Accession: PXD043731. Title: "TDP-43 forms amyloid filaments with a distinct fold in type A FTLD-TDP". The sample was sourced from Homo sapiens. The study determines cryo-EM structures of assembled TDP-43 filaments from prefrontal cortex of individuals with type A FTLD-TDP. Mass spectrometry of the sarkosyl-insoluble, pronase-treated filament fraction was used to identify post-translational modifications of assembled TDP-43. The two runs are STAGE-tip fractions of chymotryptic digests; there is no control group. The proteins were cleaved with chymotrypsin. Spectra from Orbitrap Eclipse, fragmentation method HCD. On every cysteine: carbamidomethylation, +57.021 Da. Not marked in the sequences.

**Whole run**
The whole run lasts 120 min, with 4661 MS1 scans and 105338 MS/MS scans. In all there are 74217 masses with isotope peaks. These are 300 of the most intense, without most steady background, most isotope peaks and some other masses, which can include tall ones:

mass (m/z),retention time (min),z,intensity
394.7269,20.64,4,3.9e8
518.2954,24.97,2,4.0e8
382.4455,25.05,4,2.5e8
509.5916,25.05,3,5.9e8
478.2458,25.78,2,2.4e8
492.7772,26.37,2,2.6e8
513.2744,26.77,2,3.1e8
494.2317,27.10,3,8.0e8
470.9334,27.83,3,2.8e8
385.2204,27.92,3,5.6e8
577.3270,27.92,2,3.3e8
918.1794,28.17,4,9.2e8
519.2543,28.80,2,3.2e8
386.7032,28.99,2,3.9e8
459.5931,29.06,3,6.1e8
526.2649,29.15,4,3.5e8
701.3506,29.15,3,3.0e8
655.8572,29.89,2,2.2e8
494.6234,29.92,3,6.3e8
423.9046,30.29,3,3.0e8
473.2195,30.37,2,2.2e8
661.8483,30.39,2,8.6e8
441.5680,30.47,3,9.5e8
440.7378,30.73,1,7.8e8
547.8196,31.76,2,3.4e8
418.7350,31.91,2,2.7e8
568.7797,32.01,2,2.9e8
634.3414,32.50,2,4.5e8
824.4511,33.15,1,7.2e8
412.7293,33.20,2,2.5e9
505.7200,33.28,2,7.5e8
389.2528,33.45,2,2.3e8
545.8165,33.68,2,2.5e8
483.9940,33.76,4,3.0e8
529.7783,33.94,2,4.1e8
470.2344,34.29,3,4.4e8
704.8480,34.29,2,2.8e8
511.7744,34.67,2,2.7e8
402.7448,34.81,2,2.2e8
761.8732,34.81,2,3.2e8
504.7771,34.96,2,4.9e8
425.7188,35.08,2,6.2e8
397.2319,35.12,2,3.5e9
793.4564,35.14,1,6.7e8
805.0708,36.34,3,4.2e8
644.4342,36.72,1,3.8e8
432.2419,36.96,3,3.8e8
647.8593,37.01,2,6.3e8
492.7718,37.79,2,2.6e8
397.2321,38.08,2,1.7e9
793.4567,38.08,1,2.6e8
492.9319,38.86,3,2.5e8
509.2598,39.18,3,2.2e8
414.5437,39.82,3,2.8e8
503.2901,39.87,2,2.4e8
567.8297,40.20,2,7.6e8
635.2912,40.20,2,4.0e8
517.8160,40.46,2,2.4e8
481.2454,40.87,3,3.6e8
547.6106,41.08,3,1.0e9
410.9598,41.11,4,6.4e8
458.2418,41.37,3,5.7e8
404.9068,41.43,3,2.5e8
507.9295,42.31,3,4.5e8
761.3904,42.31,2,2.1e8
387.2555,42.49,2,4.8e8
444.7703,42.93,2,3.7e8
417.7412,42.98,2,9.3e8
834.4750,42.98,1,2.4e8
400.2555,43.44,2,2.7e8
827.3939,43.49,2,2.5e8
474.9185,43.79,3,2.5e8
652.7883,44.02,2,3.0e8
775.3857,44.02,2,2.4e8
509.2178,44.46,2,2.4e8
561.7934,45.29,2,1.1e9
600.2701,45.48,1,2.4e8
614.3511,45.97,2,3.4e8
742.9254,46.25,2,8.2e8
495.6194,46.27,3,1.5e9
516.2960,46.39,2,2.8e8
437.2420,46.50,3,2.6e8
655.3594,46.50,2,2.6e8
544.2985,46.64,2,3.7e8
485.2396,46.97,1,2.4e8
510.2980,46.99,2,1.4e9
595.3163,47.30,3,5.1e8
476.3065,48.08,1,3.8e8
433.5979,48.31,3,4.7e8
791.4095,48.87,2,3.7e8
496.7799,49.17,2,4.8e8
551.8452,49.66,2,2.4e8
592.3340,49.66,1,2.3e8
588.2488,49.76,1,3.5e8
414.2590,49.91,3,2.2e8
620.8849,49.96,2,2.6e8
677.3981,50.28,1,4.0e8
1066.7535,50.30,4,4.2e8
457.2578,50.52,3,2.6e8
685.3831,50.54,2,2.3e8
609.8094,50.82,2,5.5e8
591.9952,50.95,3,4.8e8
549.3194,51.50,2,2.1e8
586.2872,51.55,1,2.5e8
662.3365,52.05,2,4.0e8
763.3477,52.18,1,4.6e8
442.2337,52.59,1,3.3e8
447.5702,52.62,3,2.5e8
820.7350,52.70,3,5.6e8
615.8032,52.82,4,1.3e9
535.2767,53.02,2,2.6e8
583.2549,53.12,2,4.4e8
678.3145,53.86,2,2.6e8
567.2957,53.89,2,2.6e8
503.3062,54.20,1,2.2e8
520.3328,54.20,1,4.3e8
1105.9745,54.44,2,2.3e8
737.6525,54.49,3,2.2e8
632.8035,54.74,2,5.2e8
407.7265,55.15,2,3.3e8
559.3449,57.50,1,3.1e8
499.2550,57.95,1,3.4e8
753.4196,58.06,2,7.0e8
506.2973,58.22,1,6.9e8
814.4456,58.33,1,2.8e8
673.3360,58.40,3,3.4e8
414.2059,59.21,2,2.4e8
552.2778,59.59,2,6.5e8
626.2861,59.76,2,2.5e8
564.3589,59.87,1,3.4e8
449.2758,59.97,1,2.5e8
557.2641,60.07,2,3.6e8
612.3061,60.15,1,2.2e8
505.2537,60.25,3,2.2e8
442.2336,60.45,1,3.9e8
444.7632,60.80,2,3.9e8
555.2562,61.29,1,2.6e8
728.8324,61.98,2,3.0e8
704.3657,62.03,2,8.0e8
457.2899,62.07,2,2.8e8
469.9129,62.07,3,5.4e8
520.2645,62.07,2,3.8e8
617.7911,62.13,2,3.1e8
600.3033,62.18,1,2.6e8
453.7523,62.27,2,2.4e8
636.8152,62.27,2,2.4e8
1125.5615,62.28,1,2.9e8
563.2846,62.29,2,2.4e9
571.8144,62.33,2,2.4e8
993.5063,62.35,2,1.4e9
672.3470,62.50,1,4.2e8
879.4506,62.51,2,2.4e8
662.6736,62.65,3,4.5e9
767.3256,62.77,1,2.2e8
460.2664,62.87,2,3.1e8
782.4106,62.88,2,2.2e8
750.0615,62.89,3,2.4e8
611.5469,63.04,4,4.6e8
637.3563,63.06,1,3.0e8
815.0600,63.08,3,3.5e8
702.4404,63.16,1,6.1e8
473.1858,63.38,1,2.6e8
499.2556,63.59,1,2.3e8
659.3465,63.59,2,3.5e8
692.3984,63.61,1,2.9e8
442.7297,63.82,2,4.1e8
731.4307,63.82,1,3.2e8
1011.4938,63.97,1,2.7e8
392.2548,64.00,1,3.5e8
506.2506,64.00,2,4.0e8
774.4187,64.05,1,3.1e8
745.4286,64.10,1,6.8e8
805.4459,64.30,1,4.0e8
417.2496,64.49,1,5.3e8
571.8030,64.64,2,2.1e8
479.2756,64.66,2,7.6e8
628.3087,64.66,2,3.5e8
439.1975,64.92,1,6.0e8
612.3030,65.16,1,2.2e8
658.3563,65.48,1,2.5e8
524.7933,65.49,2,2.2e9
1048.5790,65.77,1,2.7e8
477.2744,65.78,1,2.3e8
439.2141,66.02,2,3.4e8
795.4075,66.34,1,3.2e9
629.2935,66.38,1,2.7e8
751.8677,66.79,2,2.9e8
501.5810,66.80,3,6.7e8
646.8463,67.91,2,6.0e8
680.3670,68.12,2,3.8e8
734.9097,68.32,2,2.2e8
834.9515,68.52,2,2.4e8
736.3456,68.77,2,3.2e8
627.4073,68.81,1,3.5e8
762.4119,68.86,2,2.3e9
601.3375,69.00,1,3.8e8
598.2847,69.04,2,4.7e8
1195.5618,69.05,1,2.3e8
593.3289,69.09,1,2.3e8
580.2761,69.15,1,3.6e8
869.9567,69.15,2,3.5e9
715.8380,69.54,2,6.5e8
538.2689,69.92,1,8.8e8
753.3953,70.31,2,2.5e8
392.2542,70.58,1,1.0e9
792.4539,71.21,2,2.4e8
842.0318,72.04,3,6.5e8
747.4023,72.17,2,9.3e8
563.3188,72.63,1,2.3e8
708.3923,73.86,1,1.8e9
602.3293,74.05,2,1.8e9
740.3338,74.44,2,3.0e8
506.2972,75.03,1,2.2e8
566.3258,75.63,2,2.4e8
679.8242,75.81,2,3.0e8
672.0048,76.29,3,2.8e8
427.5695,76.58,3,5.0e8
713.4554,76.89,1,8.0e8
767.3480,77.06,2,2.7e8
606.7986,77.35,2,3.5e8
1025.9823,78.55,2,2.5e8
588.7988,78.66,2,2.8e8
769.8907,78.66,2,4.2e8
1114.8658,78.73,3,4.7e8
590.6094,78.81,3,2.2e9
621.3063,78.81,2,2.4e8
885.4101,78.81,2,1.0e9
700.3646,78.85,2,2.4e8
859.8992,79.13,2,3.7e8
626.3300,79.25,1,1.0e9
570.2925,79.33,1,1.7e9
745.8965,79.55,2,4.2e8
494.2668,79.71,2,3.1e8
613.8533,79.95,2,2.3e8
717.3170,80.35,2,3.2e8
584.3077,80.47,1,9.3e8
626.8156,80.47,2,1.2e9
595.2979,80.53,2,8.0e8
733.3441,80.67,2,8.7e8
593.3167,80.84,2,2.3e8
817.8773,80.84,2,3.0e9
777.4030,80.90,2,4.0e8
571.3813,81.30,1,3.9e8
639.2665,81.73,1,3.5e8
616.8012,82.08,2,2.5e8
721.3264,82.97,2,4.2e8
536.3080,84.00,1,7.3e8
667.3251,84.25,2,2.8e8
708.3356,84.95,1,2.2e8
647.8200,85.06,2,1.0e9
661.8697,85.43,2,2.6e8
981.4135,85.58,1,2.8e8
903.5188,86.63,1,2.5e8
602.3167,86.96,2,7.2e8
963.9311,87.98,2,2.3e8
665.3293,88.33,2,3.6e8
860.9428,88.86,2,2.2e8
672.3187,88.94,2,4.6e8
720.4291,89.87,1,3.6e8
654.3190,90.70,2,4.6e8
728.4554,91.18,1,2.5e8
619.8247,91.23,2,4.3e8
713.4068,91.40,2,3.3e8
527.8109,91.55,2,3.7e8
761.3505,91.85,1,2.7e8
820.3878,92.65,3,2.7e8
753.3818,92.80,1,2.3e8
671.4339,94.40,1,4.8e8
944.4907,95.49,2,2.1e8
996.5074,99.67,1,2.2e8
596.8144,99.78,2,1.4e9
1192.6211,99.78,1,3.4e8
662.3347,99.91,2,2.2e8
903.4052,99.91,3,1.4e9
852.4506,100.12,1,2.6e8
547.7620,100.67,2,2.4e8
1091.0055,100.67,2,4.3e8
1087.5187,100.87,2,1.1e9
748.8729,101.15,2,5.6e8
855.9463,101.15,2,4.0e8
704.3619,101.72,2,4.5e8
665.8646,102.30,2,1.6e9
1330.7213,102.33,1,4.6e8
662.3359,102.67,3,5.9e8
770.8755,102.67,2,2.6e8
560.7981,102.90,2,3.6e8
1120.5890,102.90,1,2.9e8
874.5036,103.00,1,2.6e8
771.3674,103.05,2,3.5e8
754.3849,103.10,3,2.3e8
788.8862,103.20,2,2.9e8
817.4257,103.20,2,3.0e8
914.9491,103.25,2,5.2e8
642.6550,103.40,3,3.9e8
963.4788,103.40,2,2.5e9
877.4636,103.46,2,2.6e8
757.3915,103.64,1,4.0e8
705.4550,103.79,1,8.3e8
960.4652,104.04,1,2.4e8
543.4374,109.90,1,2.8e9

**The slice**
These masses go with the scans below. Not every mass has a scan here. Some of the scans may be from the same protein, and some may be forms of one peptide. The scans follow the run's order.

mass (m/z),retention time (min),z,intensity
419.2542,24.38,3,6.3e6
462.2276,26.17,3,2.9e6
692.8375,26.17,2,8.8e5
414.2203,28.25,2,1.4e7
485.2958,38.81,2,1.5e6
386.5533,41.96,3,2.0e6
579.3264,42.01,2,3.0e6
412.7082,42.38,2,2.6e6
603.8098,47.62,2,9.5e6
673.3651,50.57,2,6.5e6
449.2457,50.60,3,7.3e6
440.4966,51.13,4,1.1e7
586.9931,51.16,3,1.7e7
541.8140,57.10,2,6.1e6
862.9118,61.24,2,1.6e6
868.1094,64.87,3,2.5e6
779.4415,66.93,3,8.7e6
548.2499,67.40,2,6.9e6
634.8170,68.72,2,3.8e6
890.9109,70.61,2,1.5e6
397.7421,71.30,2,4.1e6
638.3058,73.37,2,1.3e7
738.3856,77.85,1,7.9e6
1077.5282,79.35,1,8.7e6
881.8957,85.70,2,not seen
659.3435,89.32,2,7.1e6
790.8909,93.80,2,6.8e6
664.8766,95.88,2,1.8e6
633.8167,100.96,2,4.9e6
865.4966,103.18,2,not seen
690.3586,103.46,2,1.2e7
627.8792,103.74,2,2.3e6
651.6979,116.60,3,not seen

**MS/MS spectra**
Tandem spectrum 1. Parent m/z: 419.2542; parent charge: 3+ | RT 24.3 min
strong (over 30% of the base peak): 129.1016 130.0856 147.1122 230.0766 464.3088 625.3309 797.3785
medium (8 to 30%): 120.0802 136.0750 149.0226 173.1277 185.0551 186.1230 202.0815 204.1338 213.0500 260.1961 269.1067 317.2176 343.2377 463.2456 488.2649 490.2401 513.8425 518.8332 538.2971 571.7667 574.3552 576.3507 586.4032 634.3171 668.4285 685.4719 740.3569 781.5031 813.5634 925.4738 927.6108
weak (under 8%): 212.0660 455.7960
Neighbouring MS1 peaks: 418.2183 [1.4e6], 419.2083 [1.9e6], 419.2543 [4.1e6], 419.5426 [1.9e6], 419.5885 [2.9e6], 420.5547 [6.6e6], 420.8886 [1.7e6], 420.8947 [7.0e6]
Proposed sequence: DNVNKVRVAIK
Confidence: confident, 99%
Peaks accounted for:
- y1, 147.1122
- y2, 260.1961
- y5, 586.4032
- y6, 685.4719
- y6 2+, 343.2377
- y7, 813.5634
- y8, 927.6108
- y8 2+, 464.3088
- y9 2+, 513.8425
- b2, 230.0766
- y1-H2O, 129.1016
- y1-NH3, 130.0856
- y8-NH3 2+, 455.7960
- b2-H2O, 212.0660
- b2-NH3, 213.0500
- a2, 202.0815

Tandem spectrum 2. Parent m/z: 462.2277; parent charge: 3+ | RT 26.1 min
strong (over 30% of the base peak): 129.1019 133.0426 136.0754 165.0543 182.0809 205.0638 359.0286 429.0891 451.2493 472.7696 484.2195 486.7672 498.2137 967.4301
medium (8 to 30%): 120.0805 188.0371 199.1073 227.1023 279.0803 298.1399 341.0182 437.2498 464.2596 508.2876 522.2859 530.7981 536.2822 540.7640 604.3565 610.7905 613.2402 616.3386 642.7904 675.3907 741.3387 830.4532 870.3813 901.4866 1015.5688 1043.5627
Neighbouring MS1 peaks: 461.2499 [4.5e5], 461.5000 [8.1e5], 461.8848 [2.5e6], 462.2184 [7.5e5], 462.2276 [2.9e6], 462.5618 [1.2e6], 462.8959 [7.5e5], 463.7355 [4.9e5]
Proposed sequence: VGRKYPEAAACY
Confidence: confident, 99%
Peaks accounted for:
- y1, 182.0809
- b5, 604.3565
- b7, 830.4532
- b8, 901.4866
- b8 2+, 451.2493
- b9 2+, 486.7672
- b10, 1043.5627
- b10 2+, 522.2859
- a2, 129.1019
- a10, 1015.5688
- internal PEA, 298.1399
- C(cam) immonium, 133.0426
- Y immonium, 136.0754
Further peaks fit a co-eluting peptide: VGM[Oxidation]LPEKDCRY (3+), giving y3 498.2137, y4 613.2402, y5 741.3387, y6 870.3813, y7 967.4301

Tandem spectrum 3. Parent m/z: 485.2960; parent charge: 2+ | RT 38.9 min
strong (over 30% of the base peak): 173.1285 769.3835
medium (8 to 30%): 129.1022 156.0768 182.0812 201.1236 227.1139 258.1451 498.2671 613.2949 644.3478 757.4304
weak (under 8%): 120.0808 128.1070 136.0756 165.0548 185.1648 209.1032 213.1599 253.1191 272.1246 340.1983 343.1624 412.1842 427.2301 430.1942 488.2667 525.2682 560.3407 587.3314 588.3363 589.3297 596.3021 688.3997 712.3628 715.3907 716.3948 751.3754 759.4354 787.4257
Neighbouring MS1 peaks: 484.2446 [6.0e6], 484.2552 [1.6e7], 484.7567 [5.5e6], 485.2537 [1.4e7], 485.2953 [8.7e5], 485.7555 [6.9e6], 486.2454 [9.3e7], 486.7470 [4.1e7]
Proposed sequence: VLIGAQGVGR
Confidence: likely, 75%
Peaks accounted for:
- y6, 587.3314
- y7, 644.3478
- y8, 757.4304
- b2, 213.1599
- a2, 185.1648

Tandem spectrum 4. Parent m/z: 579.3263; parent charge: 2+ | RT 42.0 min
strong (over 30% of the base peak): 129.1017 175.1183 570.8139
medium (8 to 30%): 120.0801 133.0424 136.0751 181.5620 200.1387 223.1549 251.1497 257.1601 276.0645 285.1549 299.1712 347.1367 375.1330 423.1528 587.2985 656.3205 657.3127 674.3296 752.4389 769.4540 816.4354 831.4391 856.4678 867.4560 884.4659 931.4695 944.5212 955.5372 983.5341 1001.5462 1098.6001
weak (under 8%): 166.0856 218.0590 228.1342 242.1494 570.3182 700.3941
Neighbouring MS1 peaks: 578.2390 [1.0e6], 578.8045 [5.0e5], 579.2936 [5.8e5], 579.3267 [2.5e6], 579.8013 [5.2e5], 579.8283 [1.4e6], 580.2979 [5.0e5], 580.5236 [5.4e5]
Proposed sequence: RGIMESPIVR
Confidence: confident, 99%
Peaks accounted for:
- y1, 175.1183
- y6, 700.3941
- y7, 831.4391
- y8, 944.5212
- y9, 1001.5462
- b5, 587.2985
- b6, 674.3296
- b8, 884.4659
- b9, 983.5341
- y2-NH3, 257.1601
- b6-H2O, 656.3205
- a8, 856.4678
- a9, 955.5372
- parent-H2O 2+, 570.3182
- parent-NH3 2+, 570.8139

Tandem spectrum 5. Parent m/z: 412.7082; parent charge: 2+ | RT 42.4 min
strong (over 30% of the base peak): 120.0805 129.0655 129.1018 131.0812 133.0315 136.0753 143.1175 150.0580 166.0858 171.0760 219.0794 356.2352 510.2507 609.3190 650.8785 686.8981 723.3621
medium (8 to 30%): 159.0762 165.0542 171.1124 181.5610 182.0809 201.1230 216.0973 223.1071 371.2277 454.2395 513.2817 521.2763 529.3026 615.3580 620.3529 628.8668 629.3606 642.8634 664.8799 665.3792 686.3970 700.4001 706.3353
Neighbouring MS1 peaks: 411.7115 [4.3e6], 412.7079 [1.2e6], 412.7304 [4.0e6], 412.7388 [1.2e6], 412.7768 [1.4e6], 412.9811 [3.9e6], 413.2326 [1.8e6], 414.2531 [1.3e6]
Proposed sequence: TNVRMGF
Confidence: confident, 99%
Peaks accounted for:
- y1, 166.0858
- y2, 223.1071
- y4, 510.2507
- y5, 609.3190
- y6, 723.3621
- b2, 216.0973
- y6-NH3, 706.3353
- b4-NH3, 454.2395
- F immonium, 120.0805

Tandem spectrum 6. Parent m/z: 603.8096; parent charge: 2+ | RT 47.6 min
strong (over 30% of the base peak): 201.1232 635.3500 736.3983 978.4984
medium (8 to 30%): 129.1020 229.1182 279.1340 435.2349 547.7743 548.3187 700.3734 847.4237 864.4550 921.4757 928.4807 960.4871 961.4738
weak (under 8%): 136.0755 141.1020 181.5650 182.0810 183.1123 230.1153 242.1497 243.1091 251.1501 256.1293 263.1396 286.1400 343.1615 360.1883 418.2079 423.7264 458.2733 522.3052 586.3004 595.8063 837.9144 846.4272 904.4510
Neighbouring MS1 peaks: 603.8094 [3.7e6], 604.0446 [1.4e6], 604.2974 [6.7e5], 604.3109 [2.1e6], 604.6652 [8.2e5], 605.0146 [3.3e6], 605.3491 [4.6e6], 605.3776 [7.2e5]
Proposed sequence: DLGGQTSIRPY
Confidence: confident, 99%
Peaks accounted for:
- y1, 182.0810
- y2, 279.1340
- y3, 435.2349
- y4, 548.3187
- y5, 635.3500
- y6, 736.3983
- y7, 864.4550
- y8, 921.4757
- y9, 978.4984
- b2, 229.1182
- b3, 286.1400
- b4, 343.1615
- b9, 928.4807
- y3-NH3, 418.2079
- y6-NH3 2+, 360.1883
- y7-NH3, 847.4237
- y7-H2O 2+, 423.7264
- y8-NH3, 904.4510
- y9-H2O, 960.4871
- y9-NH3, 961.4738
- a2, 201.1232
- internal QT, 230.1153
- internal GGQ, 243.1091
- internal TSIR, 458.2733
- Y immonium, 136.0755

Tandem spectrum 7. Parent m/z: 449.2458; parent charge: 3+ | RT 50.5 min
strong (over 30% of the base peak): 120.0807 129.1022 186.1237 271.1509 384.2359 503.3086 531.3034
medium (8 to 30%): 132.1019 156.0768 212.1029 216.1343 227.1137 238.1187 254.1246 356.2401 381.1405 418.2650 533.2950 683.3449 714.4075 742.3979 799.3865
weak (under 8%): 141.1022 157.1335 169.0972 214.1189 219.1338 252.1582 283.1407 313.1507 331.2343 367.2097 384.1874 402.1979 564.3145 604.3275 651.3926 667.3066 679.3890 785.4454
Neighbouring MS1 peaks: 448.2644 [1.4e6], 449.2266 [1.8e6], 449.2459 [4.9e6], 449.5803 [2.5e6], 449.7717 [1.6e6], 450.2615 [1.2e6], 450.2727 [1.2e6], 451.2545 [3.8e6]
Proposed sequence: NRLFPNADSKAL
Confidence: confident, 99%
Peaks accounted for:
- y1, 132.1019
- y3, 331.2343
- y4, 418.2650
- y5, 533.2950
- y6, 604.3275
- b2, 271.1509
- b3, 384.2359
- b4, 531.3034
- b6, 742.3979
- b2-NH3, 254.1246
- b3-NH3, 367.2097
- a3, 356.2401
- a4, 503.3086
- a6, 714.4075
- internal PN, 212.1029
- internal SK, 216.1343
- internal PNA, 283.1407
- internal ADSK, 402.1979
- F immonium, 120.0807

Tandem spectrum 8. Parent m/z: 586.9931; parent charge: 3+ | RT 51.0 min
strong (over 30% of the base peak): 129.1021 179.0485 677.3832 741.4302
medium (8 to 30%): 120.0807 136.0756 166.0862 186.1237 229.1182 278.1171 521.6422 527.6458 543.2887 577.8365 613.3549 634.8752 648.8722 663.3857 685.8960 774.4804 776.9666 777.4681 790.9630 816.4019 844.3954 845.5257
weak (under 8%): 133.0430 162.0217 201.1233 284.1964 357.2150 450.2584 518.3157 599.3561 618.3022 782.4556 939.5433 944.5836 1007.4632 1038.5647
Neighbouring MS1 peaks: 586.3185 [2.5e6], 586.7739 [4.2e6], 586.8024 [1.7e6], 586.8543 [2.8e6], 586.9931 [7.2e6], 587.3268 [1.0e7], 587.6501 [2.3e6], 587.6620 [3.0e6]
Proposed sequence: GTRIDSIRGVVAAGKVC
Confidence: confident, 99%
Peaks accounted for:
- y1, 179.0485
- y2, 278.1171
- b5, 543.2887
- b8 2+, 450.2584
- b11 2+, 577.8365
- b12 2+, 613.3549
- b13 2+, 648.8722
- b14 2+, 677.3832
- b15 2+, 741.4302
- b16 2+, 790.9630
- b10-NH3, 1038.5647
- b16-NH3 2+, 782.4556
- internal GK, 186.1237
- internal SI, 201.1233
- internal ID, 229.1182
- C(cam) immonium, 133.0430

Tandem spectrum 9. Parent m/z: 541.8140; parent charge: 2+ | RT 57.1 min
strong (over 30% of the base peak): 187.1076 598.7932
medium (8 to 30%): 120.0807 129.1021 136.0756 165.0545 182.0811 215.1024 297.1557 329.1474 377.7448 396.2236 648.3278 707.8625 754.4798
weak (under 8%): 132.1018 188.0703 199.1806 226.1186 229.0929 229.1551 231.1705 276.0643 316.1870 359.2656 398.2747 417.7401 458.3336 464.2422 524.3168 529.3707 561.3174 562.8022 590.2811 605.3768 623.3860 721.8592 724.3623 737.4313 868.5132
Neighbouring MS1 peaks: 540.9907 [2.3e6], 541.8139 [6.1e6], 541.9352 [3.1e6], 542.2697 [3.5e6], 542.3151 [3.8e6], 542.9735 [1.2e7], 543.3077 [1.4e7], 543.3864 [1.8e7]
Proposed sequence: DVNPQAVKVL
Confidence: confident, 99%
Peaks accounted for:
- y1, 132.1018
- y2, 231.1705
- y3, 359.2656
- y4, 458.3336
- y5, 529.3707
- y7, 754.4798
- y7 2+, 377.7448
- b2, 215.1024
- b3, 329.1474
- b7, 724.3623
- a2, 187.1076
- internal PQA, 297.1557
- internal PQAV, 396.2236
- internal AVKV, 398.2747
- internal PQAVK, 524.3168
- internal PQAVKV, 623.3860

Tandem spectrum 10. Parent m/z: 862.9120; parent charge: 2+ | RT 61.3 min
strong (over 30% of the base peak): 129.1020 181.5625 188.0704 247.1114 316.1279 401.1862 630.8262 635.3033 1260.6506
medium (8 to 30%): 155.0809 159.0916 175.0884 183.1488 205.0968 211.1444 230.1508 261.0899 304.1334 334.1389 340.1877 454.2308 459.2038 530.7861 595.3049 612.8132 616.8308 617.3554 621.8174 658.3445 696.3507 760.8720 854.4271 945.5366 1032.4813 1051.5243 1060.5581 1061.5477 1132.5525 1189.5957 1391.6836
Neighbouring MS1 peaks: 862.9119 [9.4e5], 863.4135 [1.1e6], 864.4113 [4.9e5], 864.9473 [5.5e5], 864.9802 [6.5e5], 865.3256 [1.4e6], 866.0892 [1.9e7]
Proposed sequence: KTSATKGTGLDEAMEW
Confidence: confident, 99%
Peaks accounted for:
- y1, 205.0968
- y2, 334.1389
- b2, 230.1508
- b6, 617.3554
- b10, 945.5366
- b11, 1060.5581
- b11 2+, 530.7861
- b12, 1189.5957
- b12 2+, 595.3049
- b13, 1260.6506
- b13 2+, 630.8262
- b14, 1391.6836
- b14 2+, 696.3507
- b15 2+, 760.8720
- y2-H2O, 316.1279
- b13-H2O 2+, 621.8174
- internal ME, 261.0899
- W immonium, 159.0916

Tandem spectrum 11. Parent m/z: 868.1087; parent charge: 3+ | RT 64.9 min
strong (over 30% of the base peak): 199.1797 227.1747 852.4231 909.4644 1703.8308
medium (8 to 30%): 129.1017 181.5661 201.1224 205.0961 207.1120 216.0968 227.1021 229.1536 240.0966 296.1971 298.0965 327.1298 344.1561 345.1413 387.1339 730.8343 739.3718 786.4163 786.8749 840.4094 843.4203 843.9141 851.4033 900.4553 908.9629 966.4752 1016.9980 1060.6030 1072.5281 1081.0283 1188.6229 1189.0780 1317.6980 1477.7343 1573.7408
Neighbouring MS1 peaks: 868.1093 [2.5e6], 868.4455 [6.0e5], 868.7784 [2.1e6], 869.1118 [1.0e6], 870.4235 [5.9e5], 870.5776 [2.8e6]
Proposed sequence: LLSQQTDLPECEQSSARQKASLL
Confidence: probable, 90%
Peaks accounted for:
- y10, 1060.6030
- y12, 1317.6980
- y13, 1477.7343
- y13 2+, 739.3718
- y15, 1703.8308
- y15 2+, 852.4231
- y16 2+, 908.9629
- y17 2+, 966.4752
- y18 2+, 1016.9980
- y19 2+, 1081.0283
- b2, 227.1747
- y15-H2O 2+, 843.4203
- y15-NH3 2+, 843.9141
- y16-NH3 2+, 900.4553
- b3-H2O, 296.1971
- a2, 199.1797
- internal LS, 201.1224
- internal SQ, 216.0968
- internal PE, 227.1021
- internal QTD-H2O, 327.1298
- internal SQQ, 344.1561
- internal QTD, 345.1413
- internal PEC, 387.1339
- y16 2+ isotope, 909.4644

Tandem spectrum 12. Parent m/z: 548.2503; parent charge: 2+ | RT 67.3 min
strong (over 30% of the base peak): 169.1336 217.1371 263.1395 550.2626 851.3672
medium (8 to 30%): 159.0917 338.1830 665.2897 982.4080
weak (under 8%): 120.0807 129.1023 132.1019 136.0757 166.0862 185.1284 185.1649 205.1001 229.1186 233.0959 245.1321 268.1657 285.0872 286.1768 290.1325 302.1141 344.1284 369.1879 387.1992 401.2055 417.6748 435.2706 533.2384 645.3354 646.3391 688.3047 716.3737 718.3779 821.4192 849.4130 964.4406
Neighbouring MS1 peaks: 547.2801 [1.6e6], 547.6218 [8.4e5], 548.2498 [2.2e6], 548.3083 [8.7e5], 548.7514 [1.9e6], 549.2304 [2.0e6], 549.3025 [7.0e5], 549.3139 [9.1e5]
Proposed sequence: IMWDPDRY
Confidence: confident, 98%
Peaks accounted for:
- y2, 338.1830
- y4, 550.2626
- y5, 665.2897
- y6, 851.3672
- y7, 982.4080
- b2, 245.1321
- y4-NH3, 533.2384
- y6-NH3 2+, 417.6748
- a2, 217.1371
- internal WD, 302.1141
- internal PDR, 369.1879
- Y immonium, 136.0757
- W immonium, 159.0917

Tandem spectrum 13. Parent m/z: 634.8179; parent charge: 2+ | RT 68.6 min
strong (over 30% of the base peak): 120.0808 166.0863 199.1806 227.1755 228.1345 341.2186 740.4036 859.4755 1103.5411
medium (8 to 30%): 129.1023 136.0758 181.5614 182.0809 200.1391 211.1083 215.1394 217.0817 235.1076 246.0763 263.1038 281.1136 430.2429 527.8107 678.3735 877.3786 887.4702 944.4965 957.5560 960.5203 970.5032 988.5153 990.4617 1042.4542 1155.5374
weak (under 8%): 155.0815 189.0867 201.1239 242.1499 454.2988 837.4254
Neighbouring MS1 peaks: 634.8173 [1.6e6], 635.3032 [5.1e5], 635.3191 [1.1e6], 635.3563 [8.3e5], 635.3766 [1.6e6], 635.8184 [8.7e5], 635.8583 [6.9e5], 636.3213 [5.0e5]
Proposed sequence: ILERNNFTDF
Confidence: confident, 99%
Peaks accounted for:
- y1, 166.0863
- y2, 281.1136
- y8, 1042.4542
- y9, 1155.5374
- b2, 227.1755
- b6, 740.4036
- b7, 887.4702
- b8, 988.5153
- b9, 1103.5411
- y2-H2O, 263.1038
- b8-H2O, 970.5032
- a2, 199.1806
- a7, 859.4755
- a8, 960.5203
- internal TD-CO, 189.0867
- internal TD, 217.0817
- F immonium, 120.0808

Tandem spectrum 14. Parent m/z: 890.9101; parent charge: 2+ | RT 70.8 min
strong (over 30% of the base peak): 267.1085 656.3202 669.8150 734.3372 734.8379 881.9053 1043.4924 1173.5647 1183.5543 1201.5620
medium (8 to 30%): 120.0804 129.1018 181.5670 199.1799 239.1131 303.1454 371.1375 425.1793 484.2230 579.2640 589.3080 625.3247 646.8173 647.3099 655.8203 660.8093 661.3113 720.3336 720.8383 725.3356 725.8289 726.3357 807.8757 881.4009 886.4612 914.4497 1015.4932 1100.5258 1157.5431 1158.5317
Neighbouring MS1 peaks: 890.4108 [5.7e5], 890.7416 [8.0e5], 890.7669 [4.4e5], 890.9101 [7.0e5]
Proposed sequence: QERINCLEGTHEFF via the M+1 peak
Confidence: confident, 99%
Peaks accounted for:
- y4, 579.2640
- b7, 914.4497
- b8, 1043.4924
- b9, 1100.5258
- b10, 1201.5620
- b11 2+, 669.8150
- b12 2+, 734.3372
- b13 2+, 807.8757
- b10-H2O, 1183.5543
- b11-H2O 2+, 660.8093
- b11-NH3 2+, 661.3113
- b12-H2O 2+, 725.3356
- b12-NH3 2+, 725.8289
- a7, 886.4612
- a8, 1015.4932
- a10, 1173.5647
- parent-H2O 2+, 881.4009
- parent-NH3 2+, 881.9053
- internal TH, 239.1131
- internal HE, 267.1085
- internal EGTH, 425.1793
- F immonium, 120.0804
- b12-NH3 2+ isotope, 726.3357
- b12 2+ isotope, 734.8379

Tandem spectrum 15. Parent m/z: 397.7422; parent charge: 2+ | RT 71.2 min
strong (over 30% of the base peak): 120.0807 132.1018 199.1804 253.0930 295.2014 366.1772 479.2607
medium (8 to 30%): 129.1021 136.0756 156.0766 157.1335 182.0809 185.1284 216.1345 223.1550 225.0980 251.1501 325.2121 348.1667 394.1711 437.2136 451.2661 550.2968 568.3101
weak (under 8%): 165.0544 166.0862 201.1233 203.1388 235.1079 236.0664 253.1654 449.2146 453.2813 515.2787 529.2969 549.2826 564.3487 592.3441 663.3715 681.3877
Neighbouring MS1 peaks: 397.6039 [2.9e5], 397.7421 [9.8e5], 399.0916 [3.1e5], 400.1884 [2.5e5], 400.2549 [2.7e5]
Proposed sequence: IHDILAL
Confidence: probable, 90%
Peaks accounted for:
- y1, 132.1018
- y2, 203.1388
- y6, 681.3877
- b2, 251.1501
- b3, 366.1772
- b4, 479.2607
- b5, 592.3441
- y2-H2O, 185.1284
- b3-H2O, 348.1667
- a2, 223.1550
- a4, 451.2661
- a5, 564.3487

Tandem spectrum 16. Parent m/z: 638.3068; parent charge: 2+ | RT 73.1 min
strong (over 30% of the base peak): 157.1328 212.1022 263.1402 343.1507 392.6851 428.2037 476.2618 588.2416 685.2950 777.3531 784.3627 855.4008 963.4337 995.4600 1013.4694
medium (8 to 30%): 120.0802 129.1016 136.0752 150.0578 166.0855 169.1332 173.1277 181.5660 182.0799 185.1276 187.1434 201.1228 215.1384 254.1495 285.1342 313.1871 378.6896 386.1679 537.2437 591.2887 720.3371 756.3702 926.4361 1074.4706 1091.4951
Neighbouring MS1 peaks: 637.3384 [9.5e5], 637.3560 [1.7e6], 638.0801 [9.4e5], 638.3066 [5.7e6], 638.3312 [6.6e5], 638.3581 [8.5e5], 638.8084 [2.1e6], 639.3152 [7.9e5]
Proposed sequence: HFSTDPVAASIM
Confidence: confident, 99%
Peaks accounted for:
- y1, 150.0578
- y2, 263.1402
- b2, 285.1342
- b5, 588.2416
- b6, 685.2950
- b6 2+, 343.1507
- b7, 784.3627
- b7 2+, 392.6851
- b8, 855.4008
- b8 2+, 428.2037
- b9, 926.4361
- b10, 1013.4694
- b10-H2O, 995.4600
- a7, 756.3702
- internal SI-CO, 173.1277
- internal SI, 201.1228
- F immonium, 120.0802

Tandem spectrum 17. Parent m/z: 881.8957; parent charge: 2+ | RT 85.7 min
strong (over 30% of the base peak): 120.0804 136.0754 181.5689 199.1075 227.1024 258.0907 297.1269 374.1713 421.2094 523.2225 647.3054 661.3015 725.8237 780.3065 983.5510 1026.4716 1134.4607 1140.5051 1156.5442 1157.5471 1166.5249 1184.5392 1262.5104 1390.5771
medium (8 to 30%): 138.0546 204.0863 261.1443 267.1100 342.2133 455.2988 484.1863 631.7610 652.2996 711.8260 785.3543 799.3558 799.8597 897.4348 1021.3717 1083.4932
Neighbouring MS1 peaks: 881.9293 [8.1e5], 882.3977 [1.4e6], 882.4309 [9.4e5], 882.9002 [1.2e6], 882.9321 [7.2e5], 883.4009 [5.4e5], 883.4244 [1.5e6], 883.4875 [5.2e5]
Proposed sequence: [Gln->pyro-Glu]-QERINCLEGTHEFF
Confidence: confident, 99%
Peaks accounted for:
- b7, 897.4348
- b8, 1026.4716
- b9, 1083.4932
- b10, 1184.5392
- b11 2+, 661.3015
- b12 2+, 725.8237
- b13 2+, 799.3558
- b10-H2O, 1166.5249
- b11-H2O 2+, 652.2996
- a10, 1156.5442
- F immonium, 120.0804
- b13 2+ isotope, 799.8597
- a10 isotope, 1157.5471

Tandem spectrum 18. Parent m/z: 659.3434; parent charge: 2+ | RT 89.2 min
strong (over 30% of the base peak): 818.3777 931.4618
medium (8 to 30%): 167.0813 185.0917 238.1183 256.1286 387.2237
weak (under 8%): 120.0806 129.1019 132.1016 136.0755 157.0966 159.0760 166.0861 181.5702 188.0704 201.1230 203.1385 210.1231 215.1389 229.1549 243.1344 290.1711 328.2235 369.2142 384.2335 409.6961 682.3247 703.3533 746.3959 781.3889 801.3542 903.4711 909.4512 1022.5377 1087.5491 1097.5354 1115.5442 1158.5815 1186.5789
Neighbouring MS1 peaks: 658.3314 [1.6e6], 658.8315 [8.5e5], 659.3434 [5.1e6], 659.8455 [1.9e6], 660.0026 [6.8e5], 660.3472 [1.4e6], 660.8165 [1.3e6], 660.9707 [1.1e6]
Proposed sequence: RLNFGDDIPSAL
Confidence: confident, 99%
Peaks accounted for:
- y1, 132.1016
- y2, 203.1385
- y3, 290.1711
- y4, 387.2237
- b3, 384.2335
- b6, 703.3533
- b7, 818.3777
- b7 2+, 409.6961
- b8, 931.4618
- b10, 1115.5442
- b11, 1186.5789
- y4-H2O, 369.2142
- b7-NH3, 801.3542
- b10-H2O, 1097.5354
- a8, 903.4711
- a10, 1087.5491
- a11, 1158.5815
- internal PS-CO, 157.0966
- internal SA, 159.0760
- internal PS-H2O, 167.0813
- internal PS, 185.0917
- internal PSA-H2O, 238.1183
- internal PSA, 256.1286
- F immonium, 120.0806

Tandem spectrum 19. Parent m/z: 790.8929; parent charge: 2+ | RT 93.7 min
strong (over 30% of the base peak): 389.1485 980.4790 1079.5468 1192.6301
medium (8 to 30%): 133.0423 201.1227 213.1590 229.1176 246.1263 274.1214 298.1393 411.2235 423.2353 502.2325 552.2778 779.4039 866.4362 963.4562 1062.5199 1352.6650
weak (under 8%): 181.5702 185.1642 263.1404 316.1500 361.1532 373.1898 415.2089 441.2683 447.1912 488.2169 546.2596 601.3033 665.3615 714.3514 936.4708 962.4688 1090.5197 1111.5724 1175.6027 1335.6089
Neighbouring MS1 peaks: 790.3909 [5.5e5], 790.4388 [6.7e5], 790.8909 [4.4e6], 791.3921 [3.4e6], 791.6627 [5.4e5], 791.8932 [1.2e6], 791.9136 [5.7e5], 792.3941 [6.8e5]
Proposed sequence: DLCLVNSNLERTF
Confidence: confident, 99%
Peaks accounted for:
- y3, 423.2353
- y4, 552.2778
- y5, 665.3615
- y6, 779.4039
- y7, 866.4362
- y8, 980.4790
- y9, 1079.5468
- y10, 1192.6301
- y11, 1352.6650
- b2, 229.1176
- b3, 389.1485
- b4, 502.2325
- b5, 601.3033
- y8-H2O, 962.4688
- y8-NH3, 963.4562
- y9-NH3, 1062.5199
- y10-NH3, 1175.6027
- a2, 201.1227
- a3, 361.1532
- internal LV-CO, 185.1642
- internal LV, 213.1590
- internal LC-CO, 246.1263
- internal LC, 274.1214
- internal CLV, 373.1898
- C(cam) immonium, 133.0423

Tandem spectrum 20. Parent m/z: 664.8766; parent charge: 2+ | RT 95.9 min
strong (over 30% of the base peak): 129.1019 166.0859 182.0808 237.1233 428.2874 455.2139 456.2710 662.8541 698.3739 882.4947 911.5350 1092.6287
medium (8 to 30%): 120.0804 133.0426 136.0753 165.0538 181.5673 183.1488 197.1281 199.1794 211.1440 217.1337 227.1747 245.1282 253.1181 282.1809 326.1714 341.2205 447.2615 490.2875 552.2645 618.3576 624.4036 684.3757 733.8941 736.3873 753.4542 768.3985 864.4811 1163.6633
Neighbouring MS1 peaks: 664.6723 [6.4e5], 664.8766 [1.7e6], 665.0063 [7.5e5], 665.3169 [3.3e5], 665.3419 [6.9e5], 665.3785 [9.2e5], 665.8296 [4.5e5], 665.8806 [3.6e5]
Proposed sequence: KSLVPVEEPIAF
Confidence: confident, 99%
Peaks accounted for:
- y1, 166.0859
- y2, 237.1233
- y4, 447.2615
- b4, 428.2874
- b6, 624.4036
- b7, 753.4542
- b8, 882.4947
- b10, 1092.6287
- b11, 1163.6633
- b8-H2O, 864.4811
- internal PIA, 282.1809
- internal PVE, 326.1714
- internal PVEE, 455.2139
- internal PVEEP, 552.2645
- F immonium, 120.0804

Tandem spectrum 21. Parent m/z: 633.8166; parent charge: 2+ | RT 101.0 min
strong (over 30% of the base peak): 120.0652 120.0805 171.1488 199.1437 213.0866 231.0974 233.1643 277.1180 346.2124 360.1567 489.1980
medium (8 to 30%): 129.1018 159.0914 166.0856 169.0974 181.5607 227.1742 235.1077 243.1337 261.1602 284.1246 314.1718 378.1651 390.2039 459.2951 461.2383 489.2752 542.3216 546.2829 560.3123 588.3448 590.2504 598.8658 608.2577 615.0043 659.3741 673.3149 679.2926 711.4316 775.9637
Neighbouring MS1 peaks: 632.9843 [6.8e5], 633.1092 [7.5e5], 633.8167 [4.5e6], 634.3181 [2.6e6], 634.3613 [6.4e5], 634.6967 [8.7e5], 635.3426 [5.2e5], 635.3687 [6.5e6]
Proposed sequence: VVFIEAPDFET
Confidence: confident, 99%
Peaks accounted for:
- y1, 120.0652
- y5, 608.2577
- y6, 679.2926
- b2, 199.1437
- b3, 346.2124
- b4, 459.2951
- b5, 588.3448
- b6, 659.3741
- y2-H2O, 231.0974
- y3-H2O, 378.1651
- y5-H2O, 590.2504
- a2, 171.1488
- internal AP, 169.0974
- internal PD, 213.0866
- internal FI-CO, 233.1643
- internal IE, 243.1337
- internal FI, 261.1602
- internal FE, 277.1180
- internal APD, 284.1246
- internal IEA, 314.1718
- internal PDF, 360.1567
- internal FIE, 390.2039
- internal FIEA, 461.2383
- internal PDFE, 489.1980
- F immonium, 120.0805

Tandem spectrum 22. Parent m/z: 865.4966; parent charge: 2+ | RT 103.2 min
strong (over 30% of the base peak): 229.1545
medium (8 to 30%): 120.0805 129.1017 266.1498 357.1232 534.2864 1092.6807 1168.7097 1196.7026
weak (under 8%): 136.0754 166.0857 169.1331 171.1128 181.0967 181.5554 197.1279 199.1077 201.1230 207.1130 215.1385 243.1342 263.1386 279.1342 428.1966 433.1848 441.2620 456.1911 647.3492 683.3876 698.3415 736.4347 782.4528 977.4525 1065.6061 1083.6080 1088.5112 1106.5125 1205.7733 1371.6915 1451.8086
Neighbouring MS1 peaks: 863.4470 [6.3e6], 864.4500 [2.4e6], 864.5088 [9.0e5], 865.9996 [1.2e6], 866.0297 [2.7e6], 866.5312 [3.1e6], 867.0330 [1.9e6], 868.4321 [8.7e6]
Proposed sequence: RLQVGEVVTTIPTIGF
Confidence: probable, 90%
Peaks accounted for:
- y1, 166.0857
- y5, 534.2864
- b6, 683.3876
- b7, 782.4528
- b8 2+, 441.2620
- b10, 1083.6080
- b11, 1196.7026
- b10-H2O, 1065.6061
- F immonium, 120.0805

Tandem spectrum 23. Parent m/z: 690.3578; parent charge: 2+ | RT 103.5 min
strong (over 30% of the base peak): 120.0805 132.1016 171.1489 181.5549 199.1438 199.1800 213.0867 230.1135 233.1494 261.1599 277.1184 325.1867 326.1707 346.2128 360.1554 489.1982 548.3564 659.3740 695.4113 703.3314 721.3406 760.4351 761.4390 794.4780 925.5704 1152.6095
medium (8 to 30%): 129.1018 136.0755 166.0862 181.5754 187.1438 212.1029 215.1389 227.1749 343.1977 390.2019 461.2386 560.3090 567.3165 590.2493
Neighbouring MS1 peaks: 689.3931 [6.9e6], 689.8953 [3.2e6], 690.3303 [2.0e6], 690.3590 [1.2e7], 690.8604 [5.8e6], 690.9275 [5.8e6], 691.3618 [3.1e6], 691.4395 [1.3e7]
Against scan 21, the neutral mass is about 113.08 Da heavier. Recurring here: scan 21's b2, b3 and b6. Shifted by that mass: that scan's y1 to 233.1494 (y2 here), y5 to 721.3406 (y6 here).
Proposed sequence: VVFIEAPDFETL
Confidence: probable, 90%
Peaks accounted for:
- y1, 132.1016
- y2, 233.1494
- y6, 721.3406
- b2, 199.1438
- b3, 346.2128
- b6, 659.3740
- y2-H2O, 215.1389
- y6-H2O, 703.3314
- a2, 171.1489
- internal PDF, 360.1554
- internal FIE, 390.2019
- internal FIEA, 461.2386
- internal PDFE, 489.1982
- internal PDFET, 590.2493
- F immonium, 120.0805

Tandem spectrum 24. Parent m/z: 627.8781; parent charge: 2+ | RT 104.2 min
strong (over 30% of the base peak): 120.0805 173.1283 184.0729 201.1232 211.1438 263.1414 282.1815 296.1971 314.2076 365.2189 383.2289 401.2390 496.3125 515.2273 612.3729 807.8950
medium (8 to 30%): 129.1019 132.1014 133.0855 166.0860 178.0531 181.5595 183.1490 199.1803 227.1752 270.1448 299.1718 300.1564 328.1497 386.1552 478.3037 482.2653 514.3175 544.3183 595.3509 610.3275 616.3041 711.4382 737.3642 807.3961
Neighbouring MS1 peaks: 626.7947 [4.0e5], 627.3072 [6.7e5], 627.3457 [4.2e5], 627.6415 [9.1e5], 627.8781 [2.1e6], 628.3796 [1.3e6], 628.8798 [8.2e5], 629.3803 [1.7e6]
Proposed sequence: SLLANIVPIAML
Confidence: probable, 90%
Peaks accounted for:
- y1, 132.1014
- y2, 263.1414
- y5, 544.3183
- b2, 201.1232
- b3, 314.2076
- b6, 612.3729
- b7, 711.4382
- b3-H2O, 296.1971
- b5-NH3, 482.2653
- b6-NH3, 595.3509
- a2, 173.1283
- internal PIA, 282.1815
- internal LAN, 299.1718

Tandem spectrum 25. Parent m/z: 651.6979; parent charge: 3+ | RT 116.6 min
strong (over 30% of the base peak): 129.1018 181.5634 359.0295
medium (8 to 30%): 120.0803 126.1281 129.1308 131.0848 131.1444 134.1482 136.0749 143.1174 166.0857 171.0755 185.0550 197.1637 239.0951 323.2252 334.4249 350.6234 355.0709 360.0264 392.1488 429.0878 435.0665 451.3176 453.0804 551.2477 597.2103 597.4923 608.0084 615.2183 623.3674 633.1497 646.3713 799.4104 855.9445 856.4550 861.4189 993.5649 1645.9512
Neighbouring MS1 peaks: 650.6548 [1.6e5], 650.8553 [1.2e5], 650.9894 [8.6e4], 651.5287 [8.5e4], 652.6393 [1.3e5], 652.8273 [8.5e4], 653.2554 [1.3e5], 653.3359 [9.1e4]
Proposed sequence: KILPSYQEPHLPRQVF via the M+1 peak
Confidence: probable, 90%
Peaks accounted for:
- y1, 166.0857
- y5, 646.3713
- y8, 993.5649
- y13 2+, 799.4104
- y14 2+, 855.9445
- F immonium, 120.0803
- Y immonium, 136.0749

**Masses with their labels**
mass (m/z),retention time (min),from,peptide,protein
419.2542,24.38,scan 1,DNVNKVRVAIK,MAPK1
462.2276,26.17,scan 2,VGRKYPEAAACY,STUB1
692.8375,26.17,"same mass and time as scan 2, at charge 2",VGRKYPEAAACY,STUB1
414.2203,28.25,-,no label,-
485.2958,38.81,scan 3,VLIGAQGVGR (uncertain),"MPP2 (or a close relative), if the peptide is right"
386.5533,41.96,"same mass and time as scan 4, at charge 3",RGIMESPIVR,MPP2
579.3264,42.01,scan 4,RGIMESPIVR,MPP2
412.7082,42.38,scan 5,TNVRMGF,HINT3
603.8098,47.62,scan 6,DLGGQTSIRPY,ARL1
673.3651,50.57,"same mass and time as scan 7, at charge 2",NRLFPNADSKAL,MAPK1
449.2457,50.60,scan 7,NRLFPNADSKAL,MAPK1
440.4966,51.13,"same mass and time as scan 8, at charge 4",GTRIDSIRGVVAAGKVC,MPP2
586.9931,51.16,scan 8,GTRIDSIRGVVAAGKVC,MPP2
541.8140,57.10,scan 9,DVNPQAVKVL,MPP2
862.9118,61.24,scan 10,KTSATKGTGLDEAMEW,ARL1
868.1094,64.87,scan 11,LLSQQTDLPECEQSSARQKASLL,TCF25
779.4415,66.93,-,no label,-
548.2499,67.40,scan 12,IMWDPDRY,MPP2
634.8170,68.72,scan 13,ILERNNFTDF,HINT3
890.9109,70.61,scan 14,QERINCLEGTHEFF via the M+1 peak,UBXN6
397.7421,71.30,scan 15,IHDILAL,-
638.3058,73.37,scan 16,HFSTDPVAASIM,UBXN6
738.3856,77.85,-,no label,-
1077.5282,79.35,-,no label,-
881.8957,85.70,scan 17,[Gln->pyro-Glu]-QERINCLEGTHEFF,UBXN6
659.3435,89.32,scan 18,RLNFGDDIPSAL,STUB1
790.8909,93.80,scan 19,DLCLVNSNLERTF,MPP2
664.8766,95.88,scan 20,KSLVPVEEPIAF,DAPK1
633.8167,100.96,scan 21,VVFIEAPDFET,MPP2
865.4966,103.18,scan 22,RLQVGEVVTTIPTIGF,ARL1
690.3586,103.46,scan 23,VVFIEAPDFETL,MPP2
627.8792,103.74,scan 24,SLLANIVPIAML,-
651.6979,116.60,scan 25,KILPSYQEPHLPRQVF via the M+1 peak,MPP2

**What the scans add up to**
- Scans 1 and 7: 2 peptides of Mitogen-activated protein kinase 1 (MAPK1, P28482). These scans cover residues 44-54 and 276-287 of its 360 residues.
- Scans 2 and 18: 2 peptides of E3 ubiquitin-protein ligase CHIP (STUB1, Q9UNE7). These scans cover residues 38-49 and 128-139 of its 303 residues.
- Scans 4, 8, 9, 12, 19, 21, 23 and 25: 8 peptides of MAGUK p55 subfamily member 2 (MPP2, Q14168). These scans cover residues 37-46, 238-253, 395-402, 452-468, 471-480, 489-500 and 541-553 of its 576 residues. Scan 3 may belong here too.
- Scans 5 and 13: 2 peptides of Adenosine 5'-monophosphoramidase HINT3 (HINT3, Q9NQE9). These scans cover residues 117-133 of its 182 residues.
- Scans 6, 10 and 22: 3 peptides of ADP-ribosylation factor-like protein 1 (ARL1, P40616). These scans cover residues 36-51, 67-77 and 157-172 of its 181 residues.
- Scans 14, 16 and 17: 2 peptides of UBX domain-containing protein 6 (UBXN6, Q9BZV1). These scans cover residues 148-159 and 205-218 of its 441 residues.